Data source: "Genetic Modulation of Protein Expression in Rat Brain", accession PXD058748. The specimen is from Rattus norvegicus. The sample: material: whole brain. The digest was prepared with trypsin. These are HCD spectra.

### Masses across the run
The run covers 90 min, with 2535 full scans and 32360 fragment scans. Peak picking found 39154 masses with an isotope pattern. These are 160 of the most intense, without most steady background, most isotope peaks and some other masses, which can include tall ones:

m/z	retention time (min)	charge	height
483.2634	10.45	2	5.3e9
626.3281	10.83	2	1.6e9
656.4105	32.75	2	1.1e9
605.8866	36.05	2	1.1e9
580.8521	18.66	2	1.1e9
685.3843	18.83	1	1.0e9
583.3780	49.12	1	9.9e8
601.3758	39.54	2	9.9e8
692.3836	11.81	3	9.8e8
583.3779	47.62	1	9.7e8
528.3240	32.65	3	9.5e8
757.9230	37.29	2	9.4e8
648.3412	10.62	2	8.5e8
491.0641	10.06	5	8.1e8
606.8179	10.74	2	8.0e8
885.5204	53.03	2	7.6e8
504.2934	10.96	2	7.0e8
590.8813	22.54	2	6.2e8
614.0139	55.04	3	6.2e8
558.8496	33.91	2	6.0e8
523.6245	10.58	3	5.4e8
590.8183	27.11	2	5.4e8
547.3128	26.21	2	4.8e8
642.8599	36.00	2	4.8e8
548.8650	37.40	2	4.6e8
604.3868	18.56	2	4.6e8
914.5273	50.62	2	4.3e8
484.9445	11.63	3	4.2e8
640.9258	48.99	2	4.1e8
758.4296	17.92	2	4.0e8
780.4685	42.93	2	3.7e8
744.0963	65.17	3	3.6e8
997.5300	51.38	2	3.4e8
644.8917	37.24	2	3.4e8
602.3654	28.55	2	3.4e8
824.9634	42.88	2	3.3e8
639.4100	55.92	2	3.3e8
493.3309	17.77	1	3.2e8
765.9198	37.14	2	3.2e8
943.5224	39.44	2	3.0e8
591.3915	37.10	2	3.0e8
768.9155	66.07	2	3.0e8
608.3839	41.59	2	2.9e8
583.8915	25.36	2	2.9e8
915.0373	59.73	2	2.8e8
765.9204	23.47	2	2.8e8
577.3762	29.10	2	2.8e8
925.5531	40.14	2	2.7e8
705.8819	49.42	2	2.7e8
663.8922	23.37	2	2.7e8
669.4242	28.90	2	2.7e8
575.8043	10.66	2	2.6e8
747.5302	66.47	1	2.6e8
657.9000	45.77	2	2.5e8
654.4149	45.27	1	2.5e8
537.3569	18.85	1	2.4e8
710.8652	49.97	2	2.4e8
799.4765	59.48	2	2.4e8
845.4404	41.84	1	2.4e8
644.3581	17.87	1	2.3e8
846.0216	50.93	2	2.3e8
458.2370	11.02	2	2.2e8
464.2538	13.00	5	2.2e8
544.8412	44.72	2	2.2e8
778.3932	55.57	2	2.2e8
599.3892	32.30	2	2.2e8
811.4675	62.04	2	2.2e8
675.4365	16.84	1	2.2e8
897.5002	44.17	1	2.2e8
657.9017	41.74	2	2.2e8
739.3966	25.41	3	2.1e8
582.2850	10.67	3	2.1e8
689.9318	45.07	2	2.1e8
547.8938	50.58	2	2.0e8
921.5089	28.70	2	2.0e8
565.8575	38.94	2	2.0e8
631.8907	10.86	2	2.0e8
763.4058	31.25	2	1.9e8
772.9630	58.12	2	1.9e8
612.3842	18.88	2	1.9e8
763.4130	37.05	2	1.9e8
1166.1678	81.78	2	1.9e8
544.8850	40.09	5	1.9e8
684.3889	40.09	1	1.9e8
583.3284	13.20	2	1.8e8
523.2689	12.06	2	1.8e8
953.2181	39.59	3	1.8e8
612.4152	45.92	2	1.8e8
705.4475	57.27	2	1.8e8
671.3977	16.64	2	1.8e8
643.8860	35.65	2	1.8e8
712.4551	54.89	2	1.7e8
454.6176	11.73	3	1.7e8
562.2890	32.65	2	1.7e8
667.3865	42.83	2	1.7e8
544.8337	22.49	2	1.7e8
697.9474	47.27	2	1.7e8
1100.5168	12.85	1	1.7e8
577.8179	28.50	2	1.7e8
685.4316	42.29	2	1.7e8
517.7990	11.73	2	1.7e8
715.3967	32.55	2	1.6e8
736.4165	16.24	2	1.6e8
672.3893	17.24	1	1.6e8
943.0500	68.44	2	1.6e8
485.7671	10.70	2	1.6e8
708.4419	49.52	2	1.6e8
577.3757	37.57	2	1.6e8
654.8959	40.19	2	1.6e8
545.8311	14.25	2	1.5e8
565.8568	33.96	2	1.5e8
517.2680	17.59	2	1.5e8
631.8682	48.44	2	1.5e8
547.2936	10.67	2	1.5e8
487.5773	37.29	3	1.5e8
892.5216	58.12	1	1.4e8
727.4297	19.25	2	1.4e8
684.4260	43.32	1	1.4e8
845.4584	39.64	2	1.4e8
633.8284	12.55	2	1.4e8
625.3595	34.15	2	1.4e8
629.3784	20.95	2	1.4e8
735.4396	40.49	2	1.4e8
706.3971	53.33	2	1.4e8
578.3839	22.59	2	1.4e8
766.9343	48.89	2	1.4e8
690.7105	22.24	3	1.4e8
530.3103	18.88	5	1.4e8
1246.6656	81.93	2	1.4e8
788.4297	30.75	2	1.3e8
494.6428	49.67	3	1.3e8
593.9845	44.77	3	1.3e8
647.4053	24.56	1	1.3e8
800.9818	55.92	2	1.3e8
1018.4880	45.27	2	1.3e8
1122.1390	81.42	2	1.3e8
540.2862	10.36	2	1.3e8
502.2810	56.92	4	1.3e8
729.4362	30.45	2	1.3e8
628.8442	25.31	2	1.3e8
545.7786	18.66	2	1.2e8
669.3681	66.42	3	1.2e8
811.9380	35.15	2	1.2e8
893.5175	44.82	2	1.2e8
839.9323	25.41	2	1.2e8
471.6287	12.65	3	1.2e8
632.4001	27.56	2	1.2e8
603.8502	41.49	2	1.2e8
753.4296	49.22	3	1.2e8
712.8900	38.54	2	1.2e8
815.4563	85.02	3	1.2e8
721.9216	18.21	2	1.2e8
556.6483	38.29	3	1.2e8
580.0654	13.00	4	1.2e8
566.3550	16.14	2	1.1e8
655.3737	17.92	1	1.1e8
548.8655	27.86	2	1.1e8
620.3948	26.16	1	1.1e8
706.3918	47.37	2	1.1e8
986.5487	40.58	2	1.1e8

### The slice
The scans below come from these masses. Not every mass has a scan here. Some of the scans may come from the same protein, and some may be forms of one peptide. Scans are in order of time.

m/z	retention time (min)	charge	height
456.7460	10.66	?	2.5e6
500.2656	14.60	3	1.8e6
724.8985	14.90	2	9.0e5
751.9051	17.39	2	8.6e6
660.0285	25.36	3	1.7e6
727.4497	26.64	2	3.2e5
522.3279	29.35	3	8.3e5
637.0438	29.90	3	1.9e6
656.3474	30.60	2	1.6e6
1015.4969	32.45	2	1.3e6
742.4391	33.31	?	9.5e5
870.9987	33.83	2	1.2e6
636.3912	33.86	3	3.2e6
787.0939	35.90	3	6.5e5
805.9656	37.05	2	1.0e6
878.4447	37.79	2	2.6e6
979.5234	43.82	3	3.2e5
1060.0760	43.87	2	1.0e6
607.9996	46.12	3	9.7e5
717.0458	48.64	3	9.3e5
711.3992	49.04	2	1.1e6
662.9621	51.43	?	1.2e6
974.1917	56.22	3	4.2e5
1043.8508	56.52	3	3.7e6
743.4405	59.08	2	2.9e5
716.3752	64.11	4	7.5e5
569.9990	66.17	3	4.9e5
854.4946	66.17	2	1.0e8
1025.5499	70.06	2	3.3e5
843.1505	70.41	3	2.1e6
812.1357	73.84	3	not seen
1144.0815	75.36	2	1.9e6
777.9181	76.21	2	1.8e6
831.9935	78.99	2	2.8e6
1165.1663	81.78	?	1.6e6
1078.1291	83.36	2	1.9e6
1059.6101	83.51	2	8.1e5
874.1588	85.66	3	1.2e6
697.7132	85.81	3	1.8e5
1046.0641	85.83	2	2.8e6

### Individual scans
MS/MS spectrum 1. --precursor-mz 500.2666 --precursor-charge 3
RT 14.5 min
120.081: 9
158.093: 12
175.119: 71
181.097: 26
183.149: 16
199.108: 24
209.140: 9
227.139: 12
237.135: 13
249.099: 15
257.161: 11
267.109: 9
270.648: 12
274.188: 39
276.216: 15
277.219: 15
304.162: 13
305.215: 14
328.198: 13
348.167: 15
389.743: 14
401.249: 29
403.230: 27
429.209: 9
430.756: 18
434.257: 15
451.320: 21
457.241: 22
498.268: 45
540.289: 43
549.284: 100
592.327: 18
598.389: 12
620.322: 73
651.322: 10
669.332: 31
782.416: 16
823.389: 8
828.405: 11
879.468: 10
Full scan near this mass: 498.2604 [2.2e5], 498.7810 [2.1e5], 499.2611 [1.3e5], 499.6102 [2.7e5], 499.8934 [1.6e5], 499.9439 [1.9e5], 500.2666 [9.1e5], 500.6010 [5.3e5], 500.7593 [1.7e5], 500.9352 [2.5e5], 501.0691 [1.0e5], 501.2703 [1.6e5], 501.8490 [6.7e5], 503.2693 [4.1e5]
Rank 1: (tmtpro)-EDAPLEHVER 0.99
Source protein: Calsenilin (Kcnip3, Q9JM47)
Ions assigned:
549.284  b2
620.322  b3
175.119  y1
540.289  y4
669.332  y5
403.230  y3
592.327  a3
782.416  y6
249.099  int(EH-H2O)
434.257  b1
305.215  cleaved tag
304.162  y2
237.135  int(HV)
270.648  y4++
158.093  y1-NH3
879.468  y7
651.322  y5-H2O
267.109  int(EH)
209.140  int(HV-CO)

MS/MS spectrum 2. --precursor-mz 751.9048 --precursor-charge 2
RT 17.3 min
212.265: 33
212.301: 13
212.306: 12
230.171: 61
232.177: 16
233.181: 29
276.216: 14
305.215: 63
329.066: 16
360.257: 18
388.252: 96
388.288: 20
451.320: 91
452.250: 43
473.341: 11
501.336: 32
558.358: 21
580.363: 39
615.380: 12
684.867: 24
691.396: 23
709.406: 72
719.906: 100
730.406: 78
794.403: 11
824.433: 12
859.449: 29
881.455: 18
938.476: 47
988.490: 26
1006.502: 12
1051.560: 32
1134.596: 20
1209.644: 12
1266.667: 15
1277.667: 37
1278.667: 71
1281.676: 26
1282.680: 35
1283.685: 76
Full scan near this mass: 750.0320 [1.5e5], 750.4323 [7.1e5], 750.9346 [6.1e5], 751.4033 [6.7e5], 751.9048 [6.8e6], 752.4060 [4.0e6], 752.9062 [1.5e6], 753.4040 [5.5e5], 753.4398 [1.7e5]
Rank 1: (tmtpro)-M(ox)LGGDEEK(tmtpro) 0.99
Source protein: Complexin-1 (Cplx1, P63041)
Ions assigned:
719.906  p-CH4SO++
451.320  y1
730.406  b5-CH4SO
709.406  y3
305.215  cleaved tag
938.476  y6
452.250  b1
580.363  y2
501.336  b2-CH4SO
1051.560  y7
859.449  b6-CH4SO
988.490  b7-CH4SO
691.396  y3-H2O
558.358  b3-CH4SO
881.455  y5
615.380  b4-CH4SO
824.433  y4
794.403  b5

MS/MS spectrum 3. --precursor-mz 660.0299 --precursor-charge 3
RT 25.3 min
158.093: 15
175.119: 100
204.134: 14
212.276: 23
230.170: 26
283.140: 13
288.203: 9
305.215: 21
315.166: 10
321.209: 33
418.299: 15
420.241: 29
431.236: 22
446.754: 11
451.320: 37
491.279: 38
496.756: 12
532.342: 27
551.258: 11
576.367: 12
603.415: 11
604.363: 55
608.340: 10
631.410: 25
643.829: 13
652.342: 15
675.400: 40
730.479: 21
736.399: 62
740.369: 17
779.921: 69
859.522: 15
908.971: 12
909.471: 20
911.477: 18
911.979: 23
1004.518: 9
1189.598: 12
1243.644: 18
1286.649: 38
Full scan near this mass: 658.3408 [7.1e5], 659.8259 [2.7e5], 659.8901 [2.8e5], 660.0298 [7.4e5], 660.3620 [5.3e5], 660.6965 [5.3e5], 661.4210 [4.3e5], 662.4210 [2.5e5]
Rank 1: (tmtpro)-DALAPGQERPYSTIR 0.99
Source protein: Proline-, glutamic acid- and leucine-rich protein 1 (Pelp1, Q56B11)
Ions assigned:
175.119  y1
779.921  y14++
736.399  y6
604.363  b3
675.400  b4
1286.649  y11-NH3
491.279  b2
420.241  b1
305.215  cleaved tag
158.093  y1-NH3
652.342  y11++
283.140  int(PGQ)
643.829  y11-NH3++
576.367  a3
1189.598  y10-NH3
446.754  y7++
1004.518  y8-NH3
288.203  y2

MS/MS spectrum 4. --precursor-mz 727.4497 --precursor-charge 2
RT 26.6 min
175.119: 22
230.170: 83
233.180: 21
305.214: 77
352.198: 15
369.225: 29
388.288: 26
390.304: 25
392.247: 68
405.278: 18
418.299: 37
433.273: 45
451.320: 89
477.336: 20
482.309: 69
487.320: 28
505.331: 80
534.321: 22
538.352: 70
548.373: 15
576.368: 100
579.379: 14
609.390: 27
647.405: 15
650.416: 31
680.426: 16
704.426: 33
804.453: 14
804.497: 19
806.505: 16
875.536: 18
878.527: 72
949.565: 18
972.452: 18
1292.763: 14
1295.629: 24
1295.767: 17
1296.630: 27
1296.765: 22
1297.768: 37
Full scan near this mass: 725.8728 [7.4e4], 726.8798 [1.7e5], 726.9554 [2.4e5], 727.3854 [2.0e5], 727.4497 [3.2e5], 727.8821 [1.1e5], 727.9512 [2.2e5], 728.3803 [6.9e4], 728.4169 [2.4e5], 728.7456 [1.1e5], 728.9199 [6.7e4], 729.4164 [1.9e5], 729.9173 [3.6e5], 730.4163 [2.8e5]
Rank 1: (tmtpro)-SLAPTAASK(tmtpro) 0.99
Source protein: Inter-alpha-trypsin inhibitor heavy chain 2 (Itih2, A0A8I5ZVC4)
Ions assigned:
576.368  b3
451.320  y1
505.331  b2
305.214  cleaved tag
878.527  y6
538.352  y2
392.247  b1
487.320  b2-H2O
609.390  y3
477.336  a2
949.565  y7
680.426  y4
548.373  a3

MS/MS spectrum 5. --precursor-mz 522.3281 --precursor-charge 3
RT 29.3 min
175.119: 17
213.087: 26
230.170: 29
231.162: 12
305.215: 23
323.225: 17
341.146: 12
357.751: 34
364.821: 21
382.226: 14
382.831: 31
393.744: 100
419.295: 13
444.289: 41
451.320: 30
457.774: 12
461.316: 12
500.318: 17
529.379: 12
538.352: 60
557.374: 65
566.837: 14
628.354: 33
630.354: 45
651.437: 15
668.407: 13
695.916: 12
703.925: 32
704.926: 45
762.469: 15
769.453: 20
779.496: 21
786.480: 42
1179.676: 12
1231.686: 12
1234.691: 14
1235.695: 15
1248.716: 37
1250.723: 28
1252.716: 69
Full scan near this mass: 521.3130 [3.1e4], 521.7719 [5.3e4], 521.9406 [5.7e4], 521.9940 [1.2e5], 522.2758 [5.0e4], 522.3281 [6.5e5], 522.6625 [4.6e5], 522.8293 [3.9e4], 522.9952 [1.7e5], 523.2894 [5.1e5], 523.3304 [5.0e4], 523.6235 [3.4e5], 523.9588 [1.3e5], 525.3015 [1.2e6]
Rank 1: (tmtpro)-RLPDQLSK(tmtpro) 0.99
Source protein: Rap guanine nucleotide exchange factor 2 (Rapgef2, F1M386)
Ions assigned:
393.744  b4++
557.374  b2-NH3
538.352  y2
786.480  b4
451.320  y1
305.215  cleaved tag
779.496  y4
769.453  b4-NH3
762.469  y4-NH3
651.437  y3
231.162  b1++
457.774  b5++
461.316  b1
341.146  int(PDQ)

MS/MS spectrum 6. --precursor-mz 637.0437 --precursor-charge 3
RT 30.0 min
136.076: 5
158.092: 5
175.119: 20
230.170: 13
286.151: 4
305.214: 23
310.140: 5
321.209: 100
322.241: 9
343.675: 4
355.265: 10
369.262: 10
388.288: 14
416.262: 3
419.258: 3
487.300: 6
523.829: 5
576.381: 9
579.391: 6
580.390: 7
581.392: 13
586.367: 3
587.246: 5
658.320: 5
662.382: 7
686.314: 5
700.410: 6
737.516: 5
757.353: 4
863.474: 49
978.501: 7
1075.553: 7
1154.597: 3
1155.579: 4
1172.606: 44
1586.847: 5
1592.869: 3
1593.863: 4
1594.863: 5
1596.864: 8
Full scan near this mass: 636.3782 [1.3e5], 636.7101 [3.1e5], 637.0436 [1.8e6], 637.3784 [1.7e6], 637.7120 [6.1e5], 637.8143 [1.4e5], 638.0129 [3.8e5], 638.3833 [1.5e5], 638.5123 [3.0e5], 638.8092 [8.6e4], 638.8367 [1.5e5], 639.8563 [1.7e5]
Rank 1: (tmtpro)-K(tmtpro)PPDYNVALQR 0.99
Source protein: Rap guanine nucleotide exchange factor 2 (Rapgef2, F1M386)
Ions assigned:
863.474  y7
1172.606  y10
305.214  cleaved tag
175.119  y1
369.262  b1++
978.501  y8
662.382  b6++
1075.553  y9
487.300  y4
700.410  y6
686.314  int(PPDYNV)
587.246  int(PPDYN)
523.829  b4++
136.076  imm(Y)
310.140  int(PPD)
737.516  b1
158.092  y1-NH3
286.151  y2-NH3
1155.579  y10-NH3
416.262  y3
586.367  y5
1154.597  y10-H2O

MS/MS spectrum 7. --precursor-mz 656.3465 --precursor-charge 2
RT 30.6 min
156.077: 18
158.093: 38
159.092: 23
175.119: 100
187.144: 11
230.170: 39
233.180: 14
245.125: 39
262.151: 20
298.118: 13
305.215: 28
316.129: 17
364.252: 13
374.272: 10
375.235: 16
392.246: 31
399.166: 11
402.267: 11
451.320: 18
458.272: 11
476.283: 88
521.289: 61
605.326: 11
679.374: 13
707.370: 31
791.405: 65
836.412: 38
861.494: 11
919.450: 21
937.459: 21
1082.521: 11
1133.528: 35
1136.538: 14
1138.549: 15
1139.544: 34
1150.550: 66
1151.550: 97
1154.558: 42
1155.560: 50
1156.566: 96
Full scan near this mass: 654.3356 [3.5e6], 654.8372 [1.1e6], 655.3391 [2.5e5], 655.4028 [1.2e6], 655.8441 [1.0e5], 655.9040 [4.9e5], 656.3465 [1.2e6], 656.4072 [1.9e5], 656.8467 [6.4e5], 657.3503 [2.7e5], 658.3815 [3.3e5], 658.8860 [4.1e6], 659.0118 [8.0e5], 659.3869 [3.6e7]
Rank 1: (tmtpro)-SEWETLSR 0.99
Source protein: Cell division cycle and apoptosis regulator protein 1 (Ccar1, D4A2P1)
Ions assigned:
175.119  y1
476.283  y4
791.405  y6
521.289  b2
245.125  y2-NH3
836.412  b4
158.093  y1-NH3
707.370  b3
392.246  b1
305.215  cleaved tag
159.092  imm(W)
919.450  b5-H2O
937.459  b5
262.151  y2
316.129  int(EW)
375.235  y3
679.374  a3
364.252  a1
298.118  int(EW-H2O)
458.272  y4-H2O
605.326  y5

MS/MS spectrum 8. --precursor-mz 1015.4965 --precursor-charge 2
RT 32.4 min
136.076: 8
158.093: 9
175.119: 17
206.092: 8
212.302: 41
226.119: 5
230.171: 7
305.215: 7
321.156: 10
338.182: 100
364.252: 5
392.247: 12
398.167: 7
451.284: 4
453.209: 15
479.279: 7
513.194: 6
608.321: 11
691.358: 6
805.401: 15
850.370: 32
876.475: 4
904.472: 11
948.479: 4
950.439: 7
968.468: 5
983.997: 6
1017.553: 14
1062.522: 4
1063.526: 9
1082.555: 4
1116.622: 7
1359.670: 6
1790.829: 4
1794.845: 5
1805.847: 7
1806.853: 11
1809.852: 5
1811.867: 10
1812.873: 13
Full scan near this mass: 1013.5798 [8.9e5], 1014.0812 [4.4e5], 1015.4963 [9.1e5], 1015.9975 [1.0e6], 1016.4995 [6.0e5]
Rank 1: (tmtpro)-SSEM(ox)NVLVPQGDDYR 0.99
Source protein: Adenylyl cyclase-associated protein 2 (Cap2, P52481)
Ions assigned:
338.182  y2
850.370  y7
175.119  y1
805.401  b5-CH4SO
453.209  y3
1017.553  b7-CH4SO
392.247  b1
904.472  b6-CH4SO
608.321  b3
321.156  y2-NH3
158.093  y1-NH3
136.076  imm(Y)
305.215  cleaved tag
398.167  int(PQGD)
479.279  b2
1116.622  b8-CH4SO
513.194  int(PQGDD)
691.358  b4-CH4SO
364.252  a1
226.119  int(PQ)
968.468  b6
451.284  a2
1062.522  y9

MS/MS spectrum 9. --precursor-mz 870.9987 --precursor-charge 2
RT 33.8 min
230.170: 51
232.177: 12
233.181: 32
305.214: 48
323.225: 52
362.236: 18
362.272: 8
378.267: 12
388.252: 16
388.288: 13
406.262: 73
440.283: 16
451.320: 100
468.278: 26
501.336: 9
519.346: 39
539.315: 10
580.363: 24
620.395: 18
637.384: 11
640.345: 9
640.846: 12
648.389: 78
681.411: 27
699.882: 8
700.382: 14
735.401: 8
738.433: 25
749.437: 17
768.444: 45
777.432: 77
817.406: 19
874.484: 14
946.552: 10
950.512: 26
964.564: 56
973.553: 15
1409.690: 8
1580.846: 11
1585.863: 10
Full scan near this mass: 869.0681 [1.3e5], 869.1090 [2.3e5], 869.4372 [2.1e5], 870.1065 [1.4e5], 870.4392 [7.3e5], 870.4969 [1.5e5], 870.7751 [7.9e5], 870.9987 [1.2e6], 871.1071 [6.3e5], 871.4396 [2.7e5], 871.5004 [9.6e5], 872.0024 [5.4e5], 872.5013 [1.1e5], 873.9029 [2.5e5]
Rank 1: (tmtpro)-TLEEPVSTEK(tmtpro) 0.99
Source protein: SR-related CTD-associated factor 11 (Scaf11, A0A8I6GKB6)
Ions assigned:
451.320  y1
648.389  b3
777.432  b4
406.262  b1
964.564  y6
305.214  cleaved tag
768.444  y4
519.346  b2
681.411  y3
580.363  y2
620.395  a3
749.437  a4
973.553  b6
874.484  b5
378.267  a1
946.552  y6-H2O
501.336  b2-H2O

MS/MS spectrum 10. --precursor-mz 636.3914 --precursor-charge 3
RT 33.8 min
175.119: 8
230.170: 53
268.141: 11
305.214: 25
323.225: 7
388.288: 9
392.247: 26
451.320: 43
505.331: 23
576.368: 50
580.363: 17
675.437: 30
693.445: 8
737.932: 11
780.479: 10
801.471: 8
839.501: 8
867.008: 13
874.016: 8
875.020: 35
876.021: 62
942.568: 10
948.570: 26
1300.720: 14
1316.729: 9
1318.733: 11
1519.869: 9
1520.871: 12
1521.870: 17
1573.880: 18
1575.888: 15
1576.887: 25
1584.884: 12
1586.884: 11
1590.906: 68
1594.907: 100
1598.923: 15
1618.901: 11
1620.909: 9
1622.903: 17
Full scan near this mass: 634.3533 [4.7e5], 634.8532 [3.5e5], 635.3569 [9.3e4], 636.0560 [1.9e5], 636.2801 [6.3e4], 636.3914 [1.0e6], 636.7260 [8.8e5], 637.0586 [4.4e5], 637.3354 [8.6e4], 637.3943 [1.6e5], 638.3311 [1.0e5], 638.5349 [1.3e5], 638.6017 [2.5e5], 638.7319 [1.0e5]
Rank 1: (tmtpro)-SLAVQRPASLEK(tmtpro) 0.99
Source protein: Phosphatidylinositol 4-kinase alpha (Pi4ka, O08662)
Ions assigned:
576.368  b3
451.320  y1
675.437  b4
948.570  y6
392.247  b1
305.214  cleaved tag
505.331  b2
580.363  y2
780.479  y4
942.568  b6-NH3
693.445  y3

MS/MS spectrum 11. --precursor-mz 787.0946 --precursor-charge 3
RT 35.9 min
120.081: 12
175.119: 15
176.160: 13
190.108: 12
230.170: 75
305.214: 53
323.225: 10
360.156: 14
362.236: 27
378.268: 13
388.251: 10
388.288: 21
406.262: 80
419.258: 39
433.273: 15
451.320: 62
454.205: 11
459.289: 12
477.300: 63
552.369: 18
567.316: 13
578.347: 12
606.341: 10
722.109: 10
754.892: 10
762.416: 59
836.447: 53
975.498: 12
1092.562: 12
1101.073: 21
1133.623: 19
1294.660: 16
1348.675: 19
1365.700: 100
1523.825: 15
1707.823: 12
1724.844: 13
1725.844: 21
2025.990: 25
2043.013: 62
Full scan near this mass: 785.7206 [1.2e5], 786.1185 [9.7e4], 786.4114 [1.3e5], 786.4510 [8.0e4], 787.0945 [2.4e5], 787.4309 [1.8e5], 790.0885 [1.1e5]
Rank 1: (tmtpro)-TAPFDSRFPNQNQTK(tmtpro) 0.90
Source protein: Cytochrome c oxidase subunit 6B1 (Cox6b1, A6JA04)
Ions assigned:
406.262  b1
477.300  b2
451.320  y1
762.416  y10++
305.214  cleaved tag
836.447  b5
1133.623  y7
552.369  y2
1523.825  y10
360.156  int(PFD)
378.268  a1
567.316  y7++
459.289  b2-H2O
120.081  imm(F)
454.205  int(PNQN)

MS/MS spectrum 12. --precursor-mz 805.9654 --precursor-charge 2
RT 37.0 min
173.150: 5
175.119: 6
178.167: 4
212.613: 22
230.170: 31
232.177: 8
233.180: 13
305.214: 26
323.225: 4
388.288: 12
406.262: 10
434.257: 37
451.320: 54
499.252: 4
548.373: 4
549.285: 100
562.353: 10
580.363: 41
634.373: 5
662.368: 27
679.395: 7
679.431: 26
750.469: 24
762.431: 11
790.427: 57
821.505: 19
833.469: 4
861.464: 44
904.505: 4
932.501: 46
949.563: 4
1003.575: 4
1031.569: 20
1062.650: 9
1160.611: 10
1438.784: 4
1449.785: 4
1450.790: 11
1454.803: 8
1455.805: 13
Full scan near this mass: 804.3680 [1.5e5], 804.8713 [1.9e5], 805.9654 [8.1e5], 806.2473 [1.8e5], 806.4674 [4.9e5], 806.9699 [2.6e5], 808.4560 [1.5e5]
Rank 1: (tmtpro)-EDLQAAVEK(tmtpro) 0.99
Source protein: a variant or close relative of Janus kinase and microtubule interacting protein 2 (Jakmip2, A0A0G2JT21)
Ions assigned:
549.285  b2
790.427  b4
451.320  y1
932.501  b6
861.464  b5
580.363  y2
434.257  b1
662.368  b3
679.431  y3
305.214  cleaved tag
750.469  y4
1031.569  b7
821.505  y5
762.431  a4
1160.611  b8
562.353  y2-H2O
406.262  a1
1062.650  y7
634.373  a3
904.505  a6
1003.575  a7
833.469  a5
949.563  y6

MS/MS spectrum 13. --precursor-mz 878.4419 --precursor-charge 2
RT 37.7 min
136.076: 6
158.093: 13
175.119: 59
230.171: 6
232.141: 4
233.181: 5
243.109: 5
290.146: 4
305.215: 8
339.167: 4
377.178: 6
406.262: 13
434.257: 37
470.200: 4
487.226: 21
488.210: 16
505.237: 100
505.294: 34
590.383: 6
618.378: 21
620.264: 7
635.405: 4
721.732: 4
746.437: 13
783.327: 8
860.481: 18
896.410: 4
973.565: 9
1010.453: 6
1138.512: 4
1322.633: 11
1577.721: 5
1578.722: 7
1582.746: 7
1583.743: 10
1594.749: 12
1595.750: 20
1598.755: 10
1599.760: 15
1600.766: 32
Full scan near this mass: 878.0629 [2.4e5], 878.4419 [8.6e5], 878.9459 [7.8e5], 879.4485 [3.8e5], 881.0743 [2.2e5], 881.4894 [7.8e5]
Rank 1: (tmtpro)-EALQNIYDQSDR 0.90
Source protein: Dihydropyrimidinase-related protein 2 (Dpysl2, A0A8I6ANE0)
Ions assigned:
505.237  y4
175.119  y1
434.257  b1
505.294  b2
618.378  b3
487.226  y4-H2O
860.481  b5
488.210  y4-NH3
746.437  b4
406.262  a1
158.093  y1-NH3
1322.633  y11
973.565  b6
305.215  cleaved tag
783.327  y6
620.264  y5
1010.453  y8
136.076  imm(Y)
377.178  y3
590.383  a3
243.109  int(QN)
1138.512  y9
896.410  y7
290.146  y2

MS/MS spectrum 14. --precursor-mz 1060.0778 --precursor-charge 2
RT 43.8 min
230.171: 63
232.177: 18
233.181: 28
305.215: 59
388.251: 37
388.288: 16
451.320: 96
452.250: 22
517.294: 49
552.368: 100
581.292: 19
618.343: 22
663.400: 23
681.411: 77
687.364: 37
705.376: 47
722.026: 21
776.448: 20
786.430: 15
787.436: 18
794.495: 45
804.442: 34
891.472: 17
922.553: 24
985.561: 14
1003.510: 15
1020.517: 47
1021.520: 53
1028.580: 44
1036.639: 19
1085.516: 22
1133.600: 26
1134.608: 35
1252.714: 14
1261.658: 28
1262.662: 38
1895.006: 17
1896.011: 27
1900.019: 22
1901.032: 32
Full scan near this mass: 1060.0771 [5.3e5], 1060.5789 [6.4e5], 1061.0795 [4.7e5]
Rank 1: (tmtpro)-M(ox)ETSVSEIQIETK(tmtpro) 0.99
Source protein: A-kinase anchor protein 5 (Akap5, P24587)
Ions assigned:
552.368  y2
451.320  y1
681.411  y3
305.215  cleaved tag
1021.520  b7-CH4SO iso1
517.294  b2-CH4SO
705.376  b4-CH4SO
1020.517  b7-CH4SO
794.495  y4
1262.662  b9-CH4SO iso1
1134.608  b8-CH4SO iso1
804.442  b5-CH4SO
1261.658  b9-CH4SO
1133.600  b8-CH4SO
922.553  y5
663.400  y3-H2O
618.343  b3-CH4SO
452.250  b1
581.292  b2
891.472  b6-CH4SO

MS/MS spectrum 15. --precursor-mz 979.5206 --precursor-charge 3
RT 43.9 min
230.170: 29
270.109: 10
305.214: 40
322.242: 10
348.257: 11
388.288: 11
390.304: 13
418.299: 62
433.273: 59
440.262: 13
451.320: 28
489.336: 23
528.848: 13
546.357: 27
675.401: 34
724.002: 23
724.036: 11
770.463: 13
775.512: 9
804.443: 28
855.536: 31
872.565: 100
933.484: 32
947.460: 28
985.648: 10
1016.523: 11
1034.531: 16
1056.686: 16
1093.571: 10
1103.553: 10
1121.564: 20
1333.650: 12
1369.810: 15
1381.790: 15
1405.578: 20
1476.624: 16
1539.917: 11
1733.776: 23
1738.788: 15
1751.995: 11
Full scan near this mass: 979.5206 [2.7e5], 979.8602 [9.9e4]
Rank 1: (tmtpro)-QLEEETSPDGIM(ox)TEALPPARK(tmtpro) 0.99
Source protein: NADH dehydrogenase [ubiquinone] 1 beta subcomplex subunit 9 (Ndufb9, B5DER0)
Ions assigned:
872.565  y5
433.273  b1
305.214  cleaved tag
675.401  b3
933.484  b5
855.536  y5-NH3
451.320  y1
804.443  b4
546.357  b2
1121.564  b7
1034.531  b6
1056.686  y7
1369.810  y10-CH4SO
528.848  y7++
1333.650  b9
1539.917  y12-CH4SO
1016.523  b6-H2O
1751.995  y14-CH4SO
270.109  int(PDG)
985.648  y6
1103.553  b7-H2O
1093.571  a7
775.512  y4

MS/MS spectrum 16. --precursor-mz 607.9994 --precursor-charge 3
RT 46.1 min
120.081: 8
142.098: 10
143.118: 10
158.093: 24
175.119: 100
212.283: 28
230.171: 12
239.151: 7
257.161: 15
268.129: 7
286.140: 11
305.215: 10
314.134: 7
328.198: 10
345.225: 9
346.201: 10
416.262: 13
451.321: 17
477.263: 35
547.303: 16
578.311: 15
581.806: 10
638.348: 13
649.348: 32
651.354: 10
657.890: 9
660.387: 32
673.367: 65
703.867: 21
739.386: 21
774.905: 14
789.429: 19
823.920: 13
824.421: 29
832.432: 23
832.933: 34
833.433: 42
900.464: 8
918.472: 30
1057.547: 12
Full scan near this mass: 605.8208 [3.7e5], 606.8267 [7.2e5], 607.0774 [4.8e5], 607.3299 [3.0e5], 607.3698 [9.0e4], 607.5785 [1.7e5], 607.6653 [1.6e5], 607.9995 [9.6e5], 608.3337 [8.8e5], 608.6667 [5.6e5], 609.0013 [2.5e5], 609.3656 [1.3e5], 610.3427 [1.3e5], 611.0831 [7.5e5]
Rank 1: (tmtpro)-GDTAVREELMAAVR 0.99
Source protein: 26S proteasome non-ATPase regulatory subunit 6 (Psmd6, Q6PCT9)
Ions assigned:
175.119  y1
673.367  y12++
477.263  b2
660.387  y6
649.348  b4
918.472  y8
158.093  y1-NH3
703.867  b10++
739.386  b11++
789.429  y7
547.303  y5
578.311  b3
257.161  y2-NH3
774.905  b12++
638.348  b9++
416.262  y4
1057.547  y9-NH3
581.806  b8++
305.215  cleaved tag
328.198  y3-NH3
345.225  y3
900.464  y8-H2O

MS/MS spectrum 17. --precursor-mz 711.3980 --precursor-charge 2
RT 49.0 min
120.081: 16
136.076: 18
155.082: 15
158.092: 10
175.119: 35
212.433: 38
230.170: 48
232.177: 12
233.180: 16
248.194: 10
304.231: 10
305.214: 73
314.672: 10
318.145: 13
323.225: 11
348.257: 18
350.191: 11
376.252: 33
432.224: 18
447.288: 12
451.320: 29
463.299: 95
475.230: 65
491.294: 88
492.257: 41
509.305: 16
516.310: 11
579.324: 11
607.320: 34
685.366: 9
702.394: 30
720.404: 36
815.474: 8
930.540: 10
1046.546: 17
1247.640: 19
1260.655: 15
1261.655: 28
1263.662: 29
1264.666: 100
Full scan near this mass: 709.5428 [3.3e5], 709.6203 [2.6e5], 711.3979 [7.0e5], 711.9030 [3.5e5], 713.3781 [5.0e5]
Rank 1: (tmtpro)-AAC(cam)LPLPGYR 0.99
Source protein: Lymphocyte cytosolic protein 1 (Lcp1, A0A8I6G984)
Ions assigned:
305.214  cleaved tag
475.230  y4-NH3
492.257  y4
720.404  b4
175.119  y1
607.320  b3
376.252  b1
702.394  y6
136.076  imm(Y)
348.257  a1
1046.546  y9
318.145  int(PGY)
447.288  b2
579.324  a3
158.092  y1-NH3
930.540  b6
685.366  y6-NH3
815.474  y7

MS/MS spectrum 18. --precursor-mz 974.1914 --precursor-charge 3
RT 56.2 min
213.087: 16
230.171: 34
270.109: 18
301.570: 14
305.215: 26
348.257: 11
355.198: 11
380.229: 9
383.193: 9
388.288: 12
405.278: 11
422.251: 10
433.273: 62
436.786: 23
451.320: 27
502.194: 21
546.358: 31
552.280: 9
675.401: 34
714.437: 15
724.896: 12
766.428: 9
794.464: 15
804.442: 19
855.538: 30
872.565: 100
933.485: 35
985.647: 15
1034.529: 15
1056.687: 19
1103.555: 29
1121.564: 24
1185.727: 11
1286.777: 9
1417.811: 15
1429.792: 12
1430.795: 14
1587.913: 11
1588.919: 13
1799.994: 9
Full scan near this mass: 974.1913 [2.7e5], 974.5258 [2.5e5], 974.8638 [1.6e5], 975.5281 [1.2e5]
Relative to scan 15, this peptide measures about 15.99 Da lighter. Recurring here: that scan's b4, b5, b6, b7, y1, y5, y6 and y7.
Rank 1: (tmtpro)-QLEEETSPDGIMTEALPPARK(tmtpro) 0.99
Source protein: NADH dehydrogenase [ubiquinone] 1 beta subcomplex subunit 9 (Ndufb9, B5DER0)
Ions assigned:
872.565  y5
433.273  b1
933.485  b5
675.401  b3
546.358  b2
855.538  y5-NH3
1103.555  b7-H2O
451.320  y1
305.215  cleaved tag
1121.564  b7
436.786  y5++
1056.687  y7
804.442  b4
270.109  int(PDG)
213.087  int(PD)
1417.811  y10
794.464  y12++
985.647  y6
1034.529  b6
1588.919  y12 iso1
1587.913  y12
405.278  a1
1185.727  y8
422.251  int(PPAR)
1286.777  y9
1799.994  y14
383.193  int(PDGI)

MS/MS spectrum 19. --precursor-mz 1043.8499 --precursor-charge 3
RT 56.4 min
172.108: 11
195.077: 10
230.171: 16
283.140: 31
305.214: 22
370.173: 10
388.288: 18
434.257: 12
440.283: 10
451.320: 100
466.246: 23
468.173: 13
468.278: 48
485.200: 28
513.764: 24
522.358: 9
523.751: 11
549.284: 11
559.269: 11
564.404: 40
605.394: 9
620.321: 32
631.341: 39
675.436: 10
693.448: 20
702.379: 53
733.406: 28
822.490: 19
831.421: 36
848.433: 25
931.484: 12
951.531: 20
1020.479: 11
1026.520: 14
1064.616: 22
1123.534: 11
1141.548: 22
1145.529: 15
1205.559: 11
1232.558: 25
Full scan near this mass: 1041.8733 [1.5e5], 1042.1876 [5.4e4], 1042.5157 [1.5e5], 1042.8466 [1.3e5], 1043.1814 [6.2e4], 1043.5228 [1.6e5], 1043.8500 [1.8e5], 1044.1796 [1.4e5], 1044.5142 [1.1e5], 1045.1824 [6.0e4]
Rank 1: (tmtpro)-YYAEM(ox)C(cam)ASPGQSDTALLEEELK(tmtpro) 0.90
Source protein: RCG40012, isoform CRA_a (Pgm2l1, A6I6M0)
Ions assigned:
451.320  y1
702.379  b3
468.278  b1
564.404  y2
631.341  b2
831.421  b4
283.140  int(PGQ)
485.200  int(PGQSD)
1232.558  b8-CH4SO
1141.548  y18-NH3++
1064.616  y6
305.214  cleaved tag
693.448  y3
951.531  y5
822.490  y4
1145.529  b7-CH4SO
440.283  a1
675.436  y3-H2O
370.173  int(SPGQ)

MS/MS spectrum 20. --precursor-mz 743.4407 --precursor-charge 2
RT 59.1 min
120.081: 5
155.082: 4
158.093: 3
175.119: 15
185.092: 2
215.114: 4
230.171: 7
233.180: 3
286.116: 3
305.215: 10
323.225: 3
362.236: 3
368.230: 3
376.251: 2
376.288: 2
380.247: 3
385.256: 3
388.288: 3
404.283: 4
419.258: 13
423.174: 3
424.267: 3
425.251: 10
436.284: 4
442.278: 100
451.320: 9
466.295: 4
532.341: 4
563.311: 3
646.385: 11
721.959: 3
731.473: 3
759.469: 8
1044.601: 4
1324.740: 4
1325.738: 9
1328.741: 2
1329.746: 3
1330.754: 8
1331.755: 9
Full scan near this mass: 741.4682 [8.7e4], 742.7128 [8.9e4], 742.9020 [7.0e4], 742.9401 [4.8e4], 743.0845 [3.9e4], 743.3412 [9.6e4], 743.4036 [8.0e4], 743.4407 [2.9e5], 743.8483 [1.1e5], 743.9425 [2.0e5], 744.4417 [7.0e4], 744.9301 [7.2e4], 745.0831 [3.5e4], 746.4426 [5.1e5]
Rank 1: (tmtpro)-NINLLGDGPLR 0.99
Source protein: Proline-, glutamic acid- and leucine-rich protein 1 (Pelp1, Q56B11)
Ions assigned:
442.278  y4
175.119  y1
419.258  b1
646.385  b3
425.251  y4-NH3
305.215  cleaved tag
759.469  b4
1044.601  b7
155.082  int(GP)
532.341  b2
731.473  a4
158.093  y1-NH3
368.230  y3-NH3
385.256  y3
424.267  y4-H2O

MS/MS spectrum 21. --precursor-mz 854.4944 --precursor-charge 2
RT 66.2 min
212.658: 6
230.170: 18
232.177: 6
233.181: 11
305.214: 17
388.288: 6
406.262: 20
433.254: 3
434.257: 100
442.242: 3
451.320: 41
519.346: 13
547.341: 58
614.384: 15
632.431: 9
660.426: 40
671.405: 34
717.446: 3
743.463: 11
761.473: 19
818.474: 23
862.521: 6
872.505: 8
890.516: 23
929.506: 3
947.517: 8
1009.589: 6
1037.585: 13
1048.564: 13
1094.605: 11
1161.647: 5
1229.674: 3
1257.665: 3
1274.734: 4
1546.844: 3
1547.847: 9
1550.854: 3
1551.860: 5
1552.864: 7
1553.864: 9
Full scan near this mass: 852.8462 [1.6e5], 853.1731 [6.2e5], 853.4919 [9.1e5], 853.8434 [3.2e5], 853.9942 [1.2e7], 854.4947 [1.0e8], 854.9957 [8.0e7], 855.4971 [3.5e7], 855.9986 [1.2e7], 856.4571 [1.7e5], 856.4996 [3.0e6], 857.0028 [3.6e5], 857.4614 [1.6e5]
Rank 1: (tmtpro)-ELLTEFGYK(tmtpro) 0.99
Source protein: Elongation factor Tu, mitochondrial (Tufm, P85834)
Ions assigned:
434.257  b1
547.341  b2
451.320  y1
660.426  b3
671.405  y3
818.474  y4
890.516  b5
406.262  a1
761.473  b4
305.214  cleaved tag
614.384  y2
519.346  a2
1048.564  y6
1037.585  b6
1094.605  b7
743.463  b4-H2O
632.431  a3
947.517  y5
872.505  b5-H2O
862.521  a5
1009.589  a6
1161.647  y7
1274.734  y8
929.506  y5-H2O
1257.665  b8
1229.674  a8

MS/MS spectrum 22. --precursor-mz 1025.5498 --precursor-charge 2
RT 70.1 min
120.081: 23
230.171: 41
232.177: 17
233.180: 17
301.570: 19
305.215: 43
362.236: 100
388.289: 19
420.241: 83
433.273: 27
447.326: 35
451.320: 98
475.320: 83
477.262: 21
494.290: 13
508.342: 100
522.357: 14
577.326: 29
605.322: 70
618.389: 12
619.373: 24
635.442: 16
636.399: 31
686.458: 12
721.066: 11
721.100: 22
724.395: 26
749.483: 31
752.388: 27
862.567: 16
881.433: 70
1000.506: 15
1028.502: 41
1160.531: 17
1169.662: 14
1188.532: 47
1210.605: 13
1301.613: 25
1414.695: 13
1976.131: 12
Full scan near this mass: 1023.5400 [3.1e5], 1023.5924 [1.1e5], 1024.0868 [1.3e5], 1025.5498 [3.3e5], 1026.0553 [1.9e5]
Rank 1: (tmtpro)-DGQFEFC(cam)LLQGK(tmtpro) 0.99
Source protein: Gasdermin E (Gsdme, F1MAG0)
Ions assigned:
508.342  y2
451.320  y1
420.241  b1
881.433  b5
605.322  b3
1188.532  b7
305.215  cleaved tag
1028.502  b6
749.483  y4
636.399  y3
577.326  a3
752.388  b4
724.395  a4
1301.613  b8
619.373  y3-NH3
120.081  imm(F)
477.262  b2
1160.531  a7
862.567  y5
1000.506  a6
1169.662  y7
1414.695  b9
618.389  y3-H2O

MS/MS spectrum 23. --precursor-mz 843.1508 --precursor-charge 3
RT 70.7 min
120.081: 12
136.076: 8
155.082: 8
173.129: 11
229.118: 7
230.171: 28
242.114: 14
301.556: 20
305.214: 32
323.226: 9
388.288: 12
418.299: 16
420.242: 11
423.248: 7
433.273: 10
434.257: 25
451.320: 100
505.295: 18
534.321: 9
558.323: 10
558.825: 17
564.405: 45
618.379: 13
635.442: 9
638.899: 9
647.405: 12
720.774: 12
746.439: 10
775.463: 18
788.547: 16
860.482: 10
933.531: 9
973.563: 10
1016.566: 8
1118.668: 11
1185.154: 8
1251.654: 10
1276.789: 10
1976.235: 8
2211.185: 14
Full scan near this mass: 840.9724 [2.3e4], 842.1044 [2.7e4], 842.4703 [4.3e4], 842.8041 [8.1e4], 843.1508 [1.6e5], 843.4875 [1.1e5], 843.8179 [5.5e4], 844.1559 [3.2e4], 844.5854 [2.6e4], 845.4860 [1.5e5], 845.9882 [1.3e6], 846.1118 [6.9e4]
Against scan 13, the neutral mass is about 771.56 Da heavier. Recurring here: that scan's b1, b2, b3, b4, b5 and b6. Moved by the same mass: that scan's y4 to 1276.789 (y8 here).
Rank 1: (tmtpro)-EALQNIYDQSDRLLIK(tmtpro) 0.99
Source protein: Dihydropyrimidinase-related protein 2 (Dpysl2, A0A8I6ANE0)
Ions assigned:
451.320  y1
564.405  y2
305.214  cleaved tag
434.257  b1
505.295  b2
618.379  b3
746.439  b4
860.482  b5
1251.654  b8
1276.789  y8
973.563  b6
638.899  y8++
136.076  imm(Y)

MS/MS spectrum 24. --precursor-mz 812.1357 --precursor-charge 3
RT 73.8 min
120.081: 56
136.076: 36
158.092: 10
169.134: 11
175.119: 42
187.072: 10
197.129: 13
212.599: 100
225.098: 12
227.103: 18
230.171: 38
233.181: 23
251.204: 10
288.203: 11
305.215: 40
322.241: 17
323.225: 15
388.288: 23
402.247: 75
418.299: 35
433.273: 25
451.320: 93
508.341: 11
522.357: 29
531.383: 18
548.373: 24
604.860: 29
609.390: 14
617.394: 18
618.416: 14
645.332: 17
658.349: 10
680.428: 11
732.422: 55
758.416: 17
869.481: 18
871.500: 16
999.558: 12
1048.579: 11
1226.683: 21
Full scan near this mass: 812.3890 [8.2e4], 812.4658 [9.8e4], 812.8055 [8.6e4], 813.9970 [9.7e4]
Rank 1: (tmtpro)-K(tmtpro)QEVDVQQLIQDAVGR 0.85
Source protein: Gasdermin E (Gsdme, F1MAG0)
Ions assigned:
402.247  y4
175.119  y1
305.215  cleaved tag
604.860  b5++
1226.683  y11
645.332  y6
758.416  y7
871.500  y8
999.558  y9
158.092  y1-NH3

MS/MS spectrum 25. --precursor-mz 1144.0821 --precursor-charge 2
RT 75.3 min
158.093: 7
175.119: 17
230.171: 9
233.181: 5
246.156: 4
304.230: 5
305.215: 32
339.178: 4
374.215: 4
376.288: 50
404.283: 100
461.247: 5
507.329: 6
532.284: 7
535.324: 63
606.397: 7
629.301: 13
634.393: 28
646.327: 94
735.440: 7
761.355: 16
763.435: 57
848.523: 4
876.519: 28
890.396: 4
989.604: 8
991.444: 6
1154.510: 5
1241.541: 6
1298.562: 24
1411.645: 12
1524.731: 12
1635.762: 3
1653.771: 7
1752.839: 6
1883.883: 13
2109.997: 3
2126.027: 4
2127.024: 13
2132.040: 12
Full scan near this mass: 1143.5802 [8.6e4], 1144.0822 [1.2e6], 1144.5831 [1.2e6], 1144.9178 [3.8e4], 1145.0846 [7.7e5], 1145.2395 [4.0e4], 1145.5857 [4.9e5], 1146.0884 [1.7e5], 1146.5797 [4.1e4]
Rank 1: (tmtpro)-VMVELLGSYTEDNASQAR 0.99
Source protein: Eukaryotic translation initiation factor 3 subunit M (Eif3m, A6HNV6)
Ions assigned:
404.283  b1
646.327  y6
535.324  b2
763.435  b4
376.288  a1
305.215  cleaved tag
634.393  b3
876.519  b5
1298.562  y12
175.119  y1
761.355  y7
1883.883  y17
629.301  y6-NH3
1411.645  y13
1524.731  y14
989.604  b6
158.093  y1-NH3
1653.771  y15
735.440  a4
532.284  y5
606.397  a3
507.329  a2
991.444  y9
1241.541  y11
1752.839  y16
1154.510  y10
461.247  y4
848.523  a5
890.396  y8
374.215  y3
246.156  y2
1635.762  y15-H2O

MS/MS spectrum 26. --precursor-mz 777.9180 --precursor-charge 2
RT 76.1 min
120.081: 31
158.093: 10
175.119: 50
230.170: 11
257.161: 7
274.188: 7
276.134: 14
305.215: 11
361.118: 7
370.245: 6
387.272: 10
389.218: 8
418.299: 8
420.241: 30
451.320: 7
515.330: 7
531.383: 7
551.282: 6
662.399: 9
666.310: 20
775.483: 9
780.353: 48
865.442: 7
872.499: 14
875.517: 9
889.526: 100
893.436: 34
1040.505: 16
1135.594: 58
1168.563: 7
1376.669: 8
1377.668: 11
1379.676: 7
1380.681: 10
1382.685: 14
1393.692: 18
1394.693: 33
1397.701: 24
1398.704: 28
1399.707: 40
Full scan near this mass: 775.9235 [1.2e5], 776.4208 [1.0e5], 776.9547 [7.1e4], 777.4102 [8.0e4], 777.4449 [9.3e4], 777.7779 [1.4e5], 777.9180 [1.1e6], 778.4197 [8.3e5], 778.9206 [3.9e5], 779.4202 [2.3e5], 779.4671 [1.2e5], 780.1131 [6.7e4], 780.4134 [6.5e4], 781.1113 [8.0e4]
Rank 1: (tmtpro)-DMDNLFQLVR 0.99
Source protein: ATP-dependent (S)-NAD(P)H-hydrate dehydratase (Naxd, D4AAT7)
Ions assigned:
889.526  y7
1135.594  y9
175.119  y1
780.353  b4
893.436  b5
120.081  imm(F)
420.241  b1
666.310  b3
1040.505  b6
276.134  int(FQ)
872.499  y7-NH3
305.215  cleaved tag
158.093  y1-NH3
387.272  y3
775.483  y6
662.399  y5
389.218  int(LFQ)
1168.563  b7
865.442  a5
257.161  y2-NH3
274.188  y2
361.118  int(MDN)
515.330  y4
370.245  y3-NH3
551.282  b2

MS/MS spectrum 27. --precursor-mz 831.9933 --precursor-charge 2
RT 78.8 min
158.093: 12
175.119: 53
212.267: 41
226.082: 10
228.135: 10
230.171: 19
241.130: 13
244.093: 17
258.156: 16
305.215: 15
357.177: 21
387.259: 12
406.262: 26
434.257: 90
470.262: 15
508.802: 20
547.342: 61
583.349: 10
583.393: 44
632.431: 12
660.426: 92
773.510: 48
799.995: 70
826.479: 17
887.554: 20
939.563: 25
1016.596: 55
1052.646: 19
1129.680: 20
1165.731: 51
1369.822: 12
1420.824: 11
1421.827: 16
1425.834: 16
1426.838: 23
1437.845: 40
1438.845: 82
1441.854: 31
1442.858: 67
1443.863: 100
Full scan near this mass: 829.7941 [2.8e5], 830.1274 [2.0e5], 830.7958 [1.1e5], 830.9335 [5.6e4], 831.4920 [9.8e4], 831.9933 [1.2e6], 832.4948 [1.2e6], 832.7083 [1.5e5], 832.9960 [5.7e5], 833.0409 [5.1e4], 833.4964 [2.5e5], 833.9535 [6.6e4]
Rank 1: (tmtpro)-ELIINEILVM(ox)R 0.99
Source protein: Serine/threonine-protein kinase PAK 1 (Pak1, P35465) (or a close relative)
Ions assigned:
660.426  b3
434.257  b1
799.995  p-CH4SO++
547.342  b2
1016.596  b6
175.119  y1
1165.731  y10-CH4SO
773.510  b4
583.393  y5-CH4SO
406.262  a1
939.563  y8-CH4SO
357.177  int(INE)
887.554  b5
1129.680  b7
1052.646  y9-CH4SO
826.479  y7-CH4SO
258.156  y2-CH4SO
305.215  cleaved tag
470.262  int(IINE)
158.093  y1-NH3
632.431  a3

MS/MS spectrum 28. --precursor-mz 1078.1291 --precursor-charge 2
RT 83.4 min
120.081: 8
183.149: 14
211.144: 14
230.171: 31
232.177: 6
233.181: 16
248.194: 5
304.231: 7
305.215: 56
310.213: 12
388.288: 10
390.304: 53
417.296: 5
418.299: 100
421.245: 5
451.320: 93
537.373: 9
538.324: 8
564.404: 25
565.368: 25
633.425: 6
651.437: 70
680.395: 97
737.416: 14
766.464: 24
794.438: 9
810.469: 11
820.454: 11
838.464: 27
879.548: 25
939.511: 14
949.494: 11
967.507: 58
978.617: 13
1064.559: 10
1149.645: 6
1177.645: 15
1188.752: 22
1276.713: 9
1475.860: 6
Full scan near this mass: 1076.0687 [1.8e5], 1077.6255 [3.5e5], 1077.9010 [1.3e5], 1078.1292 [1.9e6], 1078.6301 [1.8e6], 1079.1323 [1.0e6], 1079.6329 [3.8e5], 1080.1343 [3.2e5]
Rank 1: (tmtpro)-LFDGTEPIVLDSLK(tmtpro) 0.99
Source protein: BTB/POZ domain-containing protein KCTD1 (Kctd1, Q8R4G8)
Ions assigned:
418.299  b1
680.395  b3
451.320  y1
651.437  y3
967.507  b6
305.215  cleaved tag
390.304  a1
838.464  b5
564.404  y2
565.368  b2
879.548  y5
766.464  y4
1188.752  y8
1177.645  b8
737.416  b4
939.511  a6
211.144  int(PI)
183.149  int(PI-CO)
978.617  y6
310.213  int(PIV)
810.469  a5
949.494  b6-H2O
820.454  b5-H2O
1064.559  b7
1276.713  b9
537.373  a2
538.324  int(PIVLD)
120.081  imm(F)
1475.860  y11
1149.645  a8
633.425  y3-H2O

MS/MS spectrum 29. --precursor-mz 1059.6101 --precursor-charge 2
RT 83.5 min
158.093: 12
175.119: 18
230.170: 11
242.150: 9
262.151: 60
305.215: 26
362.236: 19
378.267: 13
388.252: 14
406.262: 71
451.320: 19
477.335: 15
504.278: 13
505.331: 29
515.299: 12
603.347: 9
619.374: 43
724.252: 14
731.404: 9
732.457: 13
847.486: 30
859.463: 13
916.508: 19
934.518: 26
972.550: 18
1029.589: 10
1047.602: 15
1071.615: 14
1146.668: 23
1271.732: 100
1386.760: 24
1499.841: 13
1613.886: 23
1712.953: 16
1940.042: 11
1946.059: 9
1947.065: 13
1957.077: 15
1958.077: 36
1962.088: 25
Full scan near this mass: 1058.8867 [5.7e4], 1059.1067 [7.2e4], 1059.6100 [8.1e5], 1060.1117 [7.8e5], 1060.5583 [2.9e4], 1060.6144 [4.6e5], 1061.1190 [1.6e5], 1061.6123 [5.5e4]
Rank 1: (tmtpro)-TVNLDSLVLQQVLESR 0.99
Source protein: Gasdermin E (Gsdme, F1MAG0)
Ions assigned:
1271.732  y11
406.262  b1
262.151  y2
619.374  b3
847.486  b5
505.331  b2
934.518  b6
305.215  cleaved tag
1386.760  y12
1146.668  b8
1613.886  y14
916.508  b6-H2O
175.119  y1
972.550  y8
1712.953  y15
477.335  a2
1047.602  b7
1071.615  y9
1499.841  y13
378.267  a1
504.278  y4
732.457  b4
859.463  y7
158.093  y1-NH3
1029.589  b7-H2O
731.404  y6
242.150  int(LQ)
603.347  y5

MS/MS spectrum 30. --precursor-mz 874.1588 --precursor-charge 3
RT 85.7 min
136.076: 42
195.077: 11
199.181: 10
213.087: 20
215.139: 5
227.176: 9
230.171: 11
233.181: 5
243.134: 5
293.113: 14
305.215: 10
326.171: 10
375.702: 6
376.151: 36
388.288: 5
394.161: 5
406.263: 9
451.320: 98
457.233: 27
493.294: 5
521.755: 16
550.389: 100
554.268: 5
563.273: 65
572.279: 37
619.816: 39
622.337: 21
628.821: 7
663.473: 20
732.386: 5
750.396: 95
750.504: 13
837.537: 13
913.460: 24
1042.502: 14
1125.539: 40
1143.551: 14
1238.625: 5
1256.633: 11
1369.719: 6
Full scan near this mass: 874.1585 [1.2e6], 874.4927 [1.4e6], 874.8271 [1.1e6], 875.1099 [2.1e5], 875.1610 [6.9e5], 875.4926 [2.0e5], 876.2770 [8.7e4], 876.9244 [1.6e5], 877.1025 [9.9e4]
Rank 1: (tmtpro)-TSEQYETLLIETASSLVK(tmtpro) 0.99
Source protein: A-kinase anchor protein 5 (Akap5, P24587)
Ions assigned:
550.389  y2
451.320  y1
750.396  b4
136.076  imm(Y)
1125.539  b7-H2O
376.151  int(YET-H2O)
913.460  b5
622.337  b3
663.473  y3
293.113  int(YE)
1143.551  b7
1042.502  b6
837.537  y5
750.504  y4
1256.633  b8
199.181  int(LL-CO)
305.215  cleaved tag
227.176  int(LL)
406.263  b1
1369.719  b9
732.386  b4-H2O
493.294  b2
215.139  int(TL)
394.161  int(YET)
1238.625  b8-H2O
243.134  int(IE)

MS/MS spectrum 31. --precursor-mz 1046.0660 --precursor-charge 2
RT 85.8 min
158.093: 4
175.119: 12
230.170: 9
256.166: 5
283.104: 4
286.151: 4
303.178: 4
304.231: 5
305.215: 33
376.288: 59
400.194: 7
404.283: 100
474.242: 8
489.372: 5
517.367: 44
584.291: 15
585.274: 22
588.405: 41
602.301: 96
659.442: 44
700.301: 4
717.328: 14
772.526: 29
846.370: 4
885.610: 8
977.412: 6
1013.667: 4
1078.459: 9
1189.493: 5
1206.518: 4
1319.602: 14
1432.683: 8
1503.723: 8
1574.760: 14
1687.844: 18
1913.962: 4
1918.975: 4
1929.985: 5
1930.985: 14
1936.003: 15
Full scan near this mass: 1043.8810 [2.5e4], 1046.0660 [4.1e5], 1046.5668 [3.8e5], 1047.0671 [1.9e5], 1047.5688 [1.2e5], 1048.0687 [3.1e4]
Rank 1: (tmtpro)-VIAALLQTMEDQGNQR 0.99
Source protein: Importin 5 (Ipo5, A0ABK0LAL4)
Ions assigned:
404.283  b1
602.301  y5
376.288  a1
517.367  b2
659.442  b4
588.405  b3
305.215  cleaved tag
772.526  b5
585.274  y5-NH3
1687.844  y15
717.328  y6
1319.602  y11
1574.760  y14
175.119  y1
1078.459  y9
1503.723  y13
474.242  y4
885.610  b6
1432.683  y12
400.194  y3-NH3
977.412  y8
489.372  a2
1189.493  y10-NH3
256.166  int(IAA)
286.151  y2-NH3
1206.518  y10
303.178  y2
1013.667  b7
158.093  y1-NH3
700.301  y6-NH3
846.370  y7

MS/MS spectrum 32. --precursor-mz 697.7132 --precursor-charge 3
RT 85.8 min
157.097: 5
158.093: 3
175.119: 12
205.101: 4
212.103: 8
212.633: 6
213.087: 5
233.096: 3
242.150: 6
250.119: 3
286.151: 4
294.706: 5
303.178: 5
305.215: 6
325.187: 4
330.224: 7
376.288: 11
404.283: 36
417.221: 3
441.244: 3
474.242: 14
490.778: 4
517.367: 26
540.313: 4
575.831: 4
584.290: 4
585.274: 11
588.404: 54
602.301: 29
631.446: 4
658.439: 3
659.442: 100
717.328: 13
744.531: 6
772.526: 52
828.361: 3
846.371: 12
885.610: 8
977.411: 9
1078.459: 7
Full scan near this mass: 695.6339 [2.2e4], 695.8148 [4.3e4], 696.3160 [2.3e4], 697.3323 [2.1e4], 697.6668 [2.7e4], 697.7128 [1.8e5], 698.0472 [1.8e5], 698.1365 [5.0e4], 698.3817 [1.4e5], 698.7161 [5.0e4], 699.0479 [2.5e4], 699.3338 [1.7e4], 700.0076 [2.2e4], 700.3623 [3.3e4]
The same neutral mass as scan 31, at another charge and at about the same time. Shared peaks include scan 31's y1, y2, y4, y5, y6, y7, y8 and y9.
Rank 1: (tmtpro)-VIAALLQTMEDQGNQR 0.99
Source protein: Importin 5 (Ipo5, A0ABK0LAL4)
Ions assigned:
659.442  b4
588.404  b3
772.526  b5
404.283  b1
602.301  y5
517.367  b2
474.242  y4
717.328  y6
846.371  y7
175.119  y1
376.288  a1
585.274  y5-NH3
977.411  y8
885.610  b6
1078.459  y9
242.150  int(LQ)
305.215  cleaved tag
744.531  a5
303.178  y2
631.446  a4
205.101  int(TM-CO)
286.151  y2-NH3
233.096  int(TM)
828.361  y7-H2O
158.093  y1-NH3
417.221  y3

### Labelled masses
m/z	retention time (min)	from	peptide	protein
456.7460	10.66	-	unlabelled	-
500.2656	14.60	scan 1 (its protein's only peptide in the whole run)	(tmtpro)-EDAPLEHVER	Kcnip3 (rests on one peptide)
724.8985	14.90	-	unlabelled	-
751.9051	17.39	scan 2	(tmtpro)-M(ox)LGGDEEK(tmtpro)	Cplx1
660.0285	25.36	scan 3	(tmtpro)-DALAPGQERPYSTIR	Pelp1
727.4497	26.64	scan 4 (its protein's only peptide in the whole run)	(tmtpro)-SLAPTAASK(tmtpro)	Itih2 (rests on one peptide)
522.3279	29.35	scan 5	(tmtpro)-RLPDQLSK(tmtpro)	Rapgef2
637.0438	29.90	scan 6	(tmtpro)-K(tmtpro)PPDYNVALQR	Rapgef2
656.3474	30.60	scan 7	(tmtpro)-SEWETLSR	Ccar1
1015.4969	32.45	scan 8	(tmtpro)-SSEM(ox)NVLVPQGDDYR	Cap2
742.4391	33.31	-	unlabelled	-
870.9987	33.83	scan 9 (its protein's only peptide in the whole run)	(tmtpro)-TLEEPVSTEK(tmtpro)	Scaf11 (rests on one peptide)
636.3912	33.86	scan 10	(tmtpro)-SLAVQRPASLEK(tmtpro)	Pi4ka
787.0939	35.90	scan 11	(tmtpro)-TAPFDSRFPNQNQTK(tmtpro)	Cox6b1
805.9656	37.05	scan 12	(tmtpro)-EDLQAAVEK(tmtpro)	a variant or close relative of Jakmip2
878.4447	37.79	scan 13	(tmtpro)-EALQNIYDQSDR	Dpysl2
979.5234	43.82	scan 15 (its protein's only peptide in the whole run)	(tmtpro)-QLEEETSPDGIM(ox)TEALPPARK(tmtpro)	Ndufb9 (rests on one peptide)
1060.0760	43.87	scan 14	(tmtpro)-M(ox)ETSVSEIQIETK(tmtpro)	Akap5
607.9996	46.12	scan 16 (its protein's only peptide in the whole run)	(tmtpro)-GDTAVREELMAAVR	Psmd6 (rests on one peptide)
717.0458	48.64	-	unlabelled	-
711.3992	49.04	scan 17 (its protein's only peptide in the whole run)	(tmtpro)-AAC(cam)LPLPGYR	Lcp1 (rests on one peptide)
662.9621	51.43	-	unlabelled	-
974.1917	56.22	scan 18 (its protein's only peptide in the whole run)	(tmtpro)-QLEEETSPDGIMTEALPPARK(tmtpro)	Ndufb9 (rests on one peptide)
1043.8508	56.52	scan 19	(tmtpro)-YYAEM(ox)C(cam)ASPGQSDTALLEEELK(tmtpro)	Pgm2l1
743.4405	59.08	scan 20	(tmtpro)-NINLLGDGPLR	Pelp1
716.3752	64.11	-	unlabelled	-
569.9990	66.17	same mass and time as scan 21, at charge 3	(tmtpro)-ELLTEFGYK(tmtpro)	Tufm
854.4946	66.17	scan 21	(tmtpro)-ELLTEFGYK(tmtpro)	Tufm
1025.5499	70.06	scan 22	(tmtpro)-DGQFEFC(cam)LLQGK(tmtpro)	Gsdme
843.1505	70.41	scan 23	(tmtpro)-EALQNIYDQSDRLLIK(tmtpro)	Dpysl2
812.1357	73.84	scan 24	(tmtpro)-K(tmtpro)QEVDVQQLIQDAVGR	Gsdme
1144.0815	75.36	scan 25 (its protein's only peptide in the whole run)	(tmtpro)-VMVELLGSYTEDNASQAR	Eif3m (rests on one peptide)
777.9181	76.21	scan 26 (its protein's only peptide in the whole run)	(tmtpro)-DMDNLFQLVR	Naxd (rests on one peptide)
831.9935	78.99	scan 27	(tmtpro)-ELIINEILVM(ox)R	Pak1 (or a close relative)
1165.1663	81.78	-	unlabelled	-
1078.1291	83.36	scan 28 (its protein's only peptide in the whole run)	(tmtpro)-LFDGTEPIVLDSLK(tmtpro)	Kctd1 (rests on one peptide)
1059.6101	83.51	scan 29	(tmtpro)-TVNLDSLVLQQVLESR	Gsdme
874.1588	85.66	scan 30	(tmtpro)-TSEQYETLLIETASSLVK(tmtpro)	Akap5
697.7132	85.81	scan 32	(tmtpro)-VIAALLQTMEDQGNQR	Ipo5
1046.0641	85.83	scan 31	(tmtpro)-VIAALLQTMEDQGNQR	Ipo5

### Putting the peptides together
- Scans 3 and 20: 2 peptides of Proline-, glutamic acid- and leucine-rich protein 1 (Pelp1, Q56B11). These scans cover residues 356-366 and 415-429 of its 1130 residues.
- Scans 5 and 6: 2 peptides of Rap guanine nucleotide exchange factor 2 (Rapgef2, F1M386). These scans cover residues 667-674 and 1423-1433 of its 1496 residues.
- Scans 13 and 23: 2 peptides of Dihydropyrimidinase-related protein 2 (Dpysl2, A0A8I6ANE0). These scans cover residues 106-121 of its 673 residues.
- Scans 14 and 30: 2 peptides of A-kinase anchor protein 5 (Akap5, P24587). These scans cover residues 1-13 and 671-688 of its 714 residues.
- Scans 22, 24 and 29: 3 peptides of Gasdermin E (Gsdme, F1MAG0). These scans cover residues 120-151 and 229-240 of its 513 residues.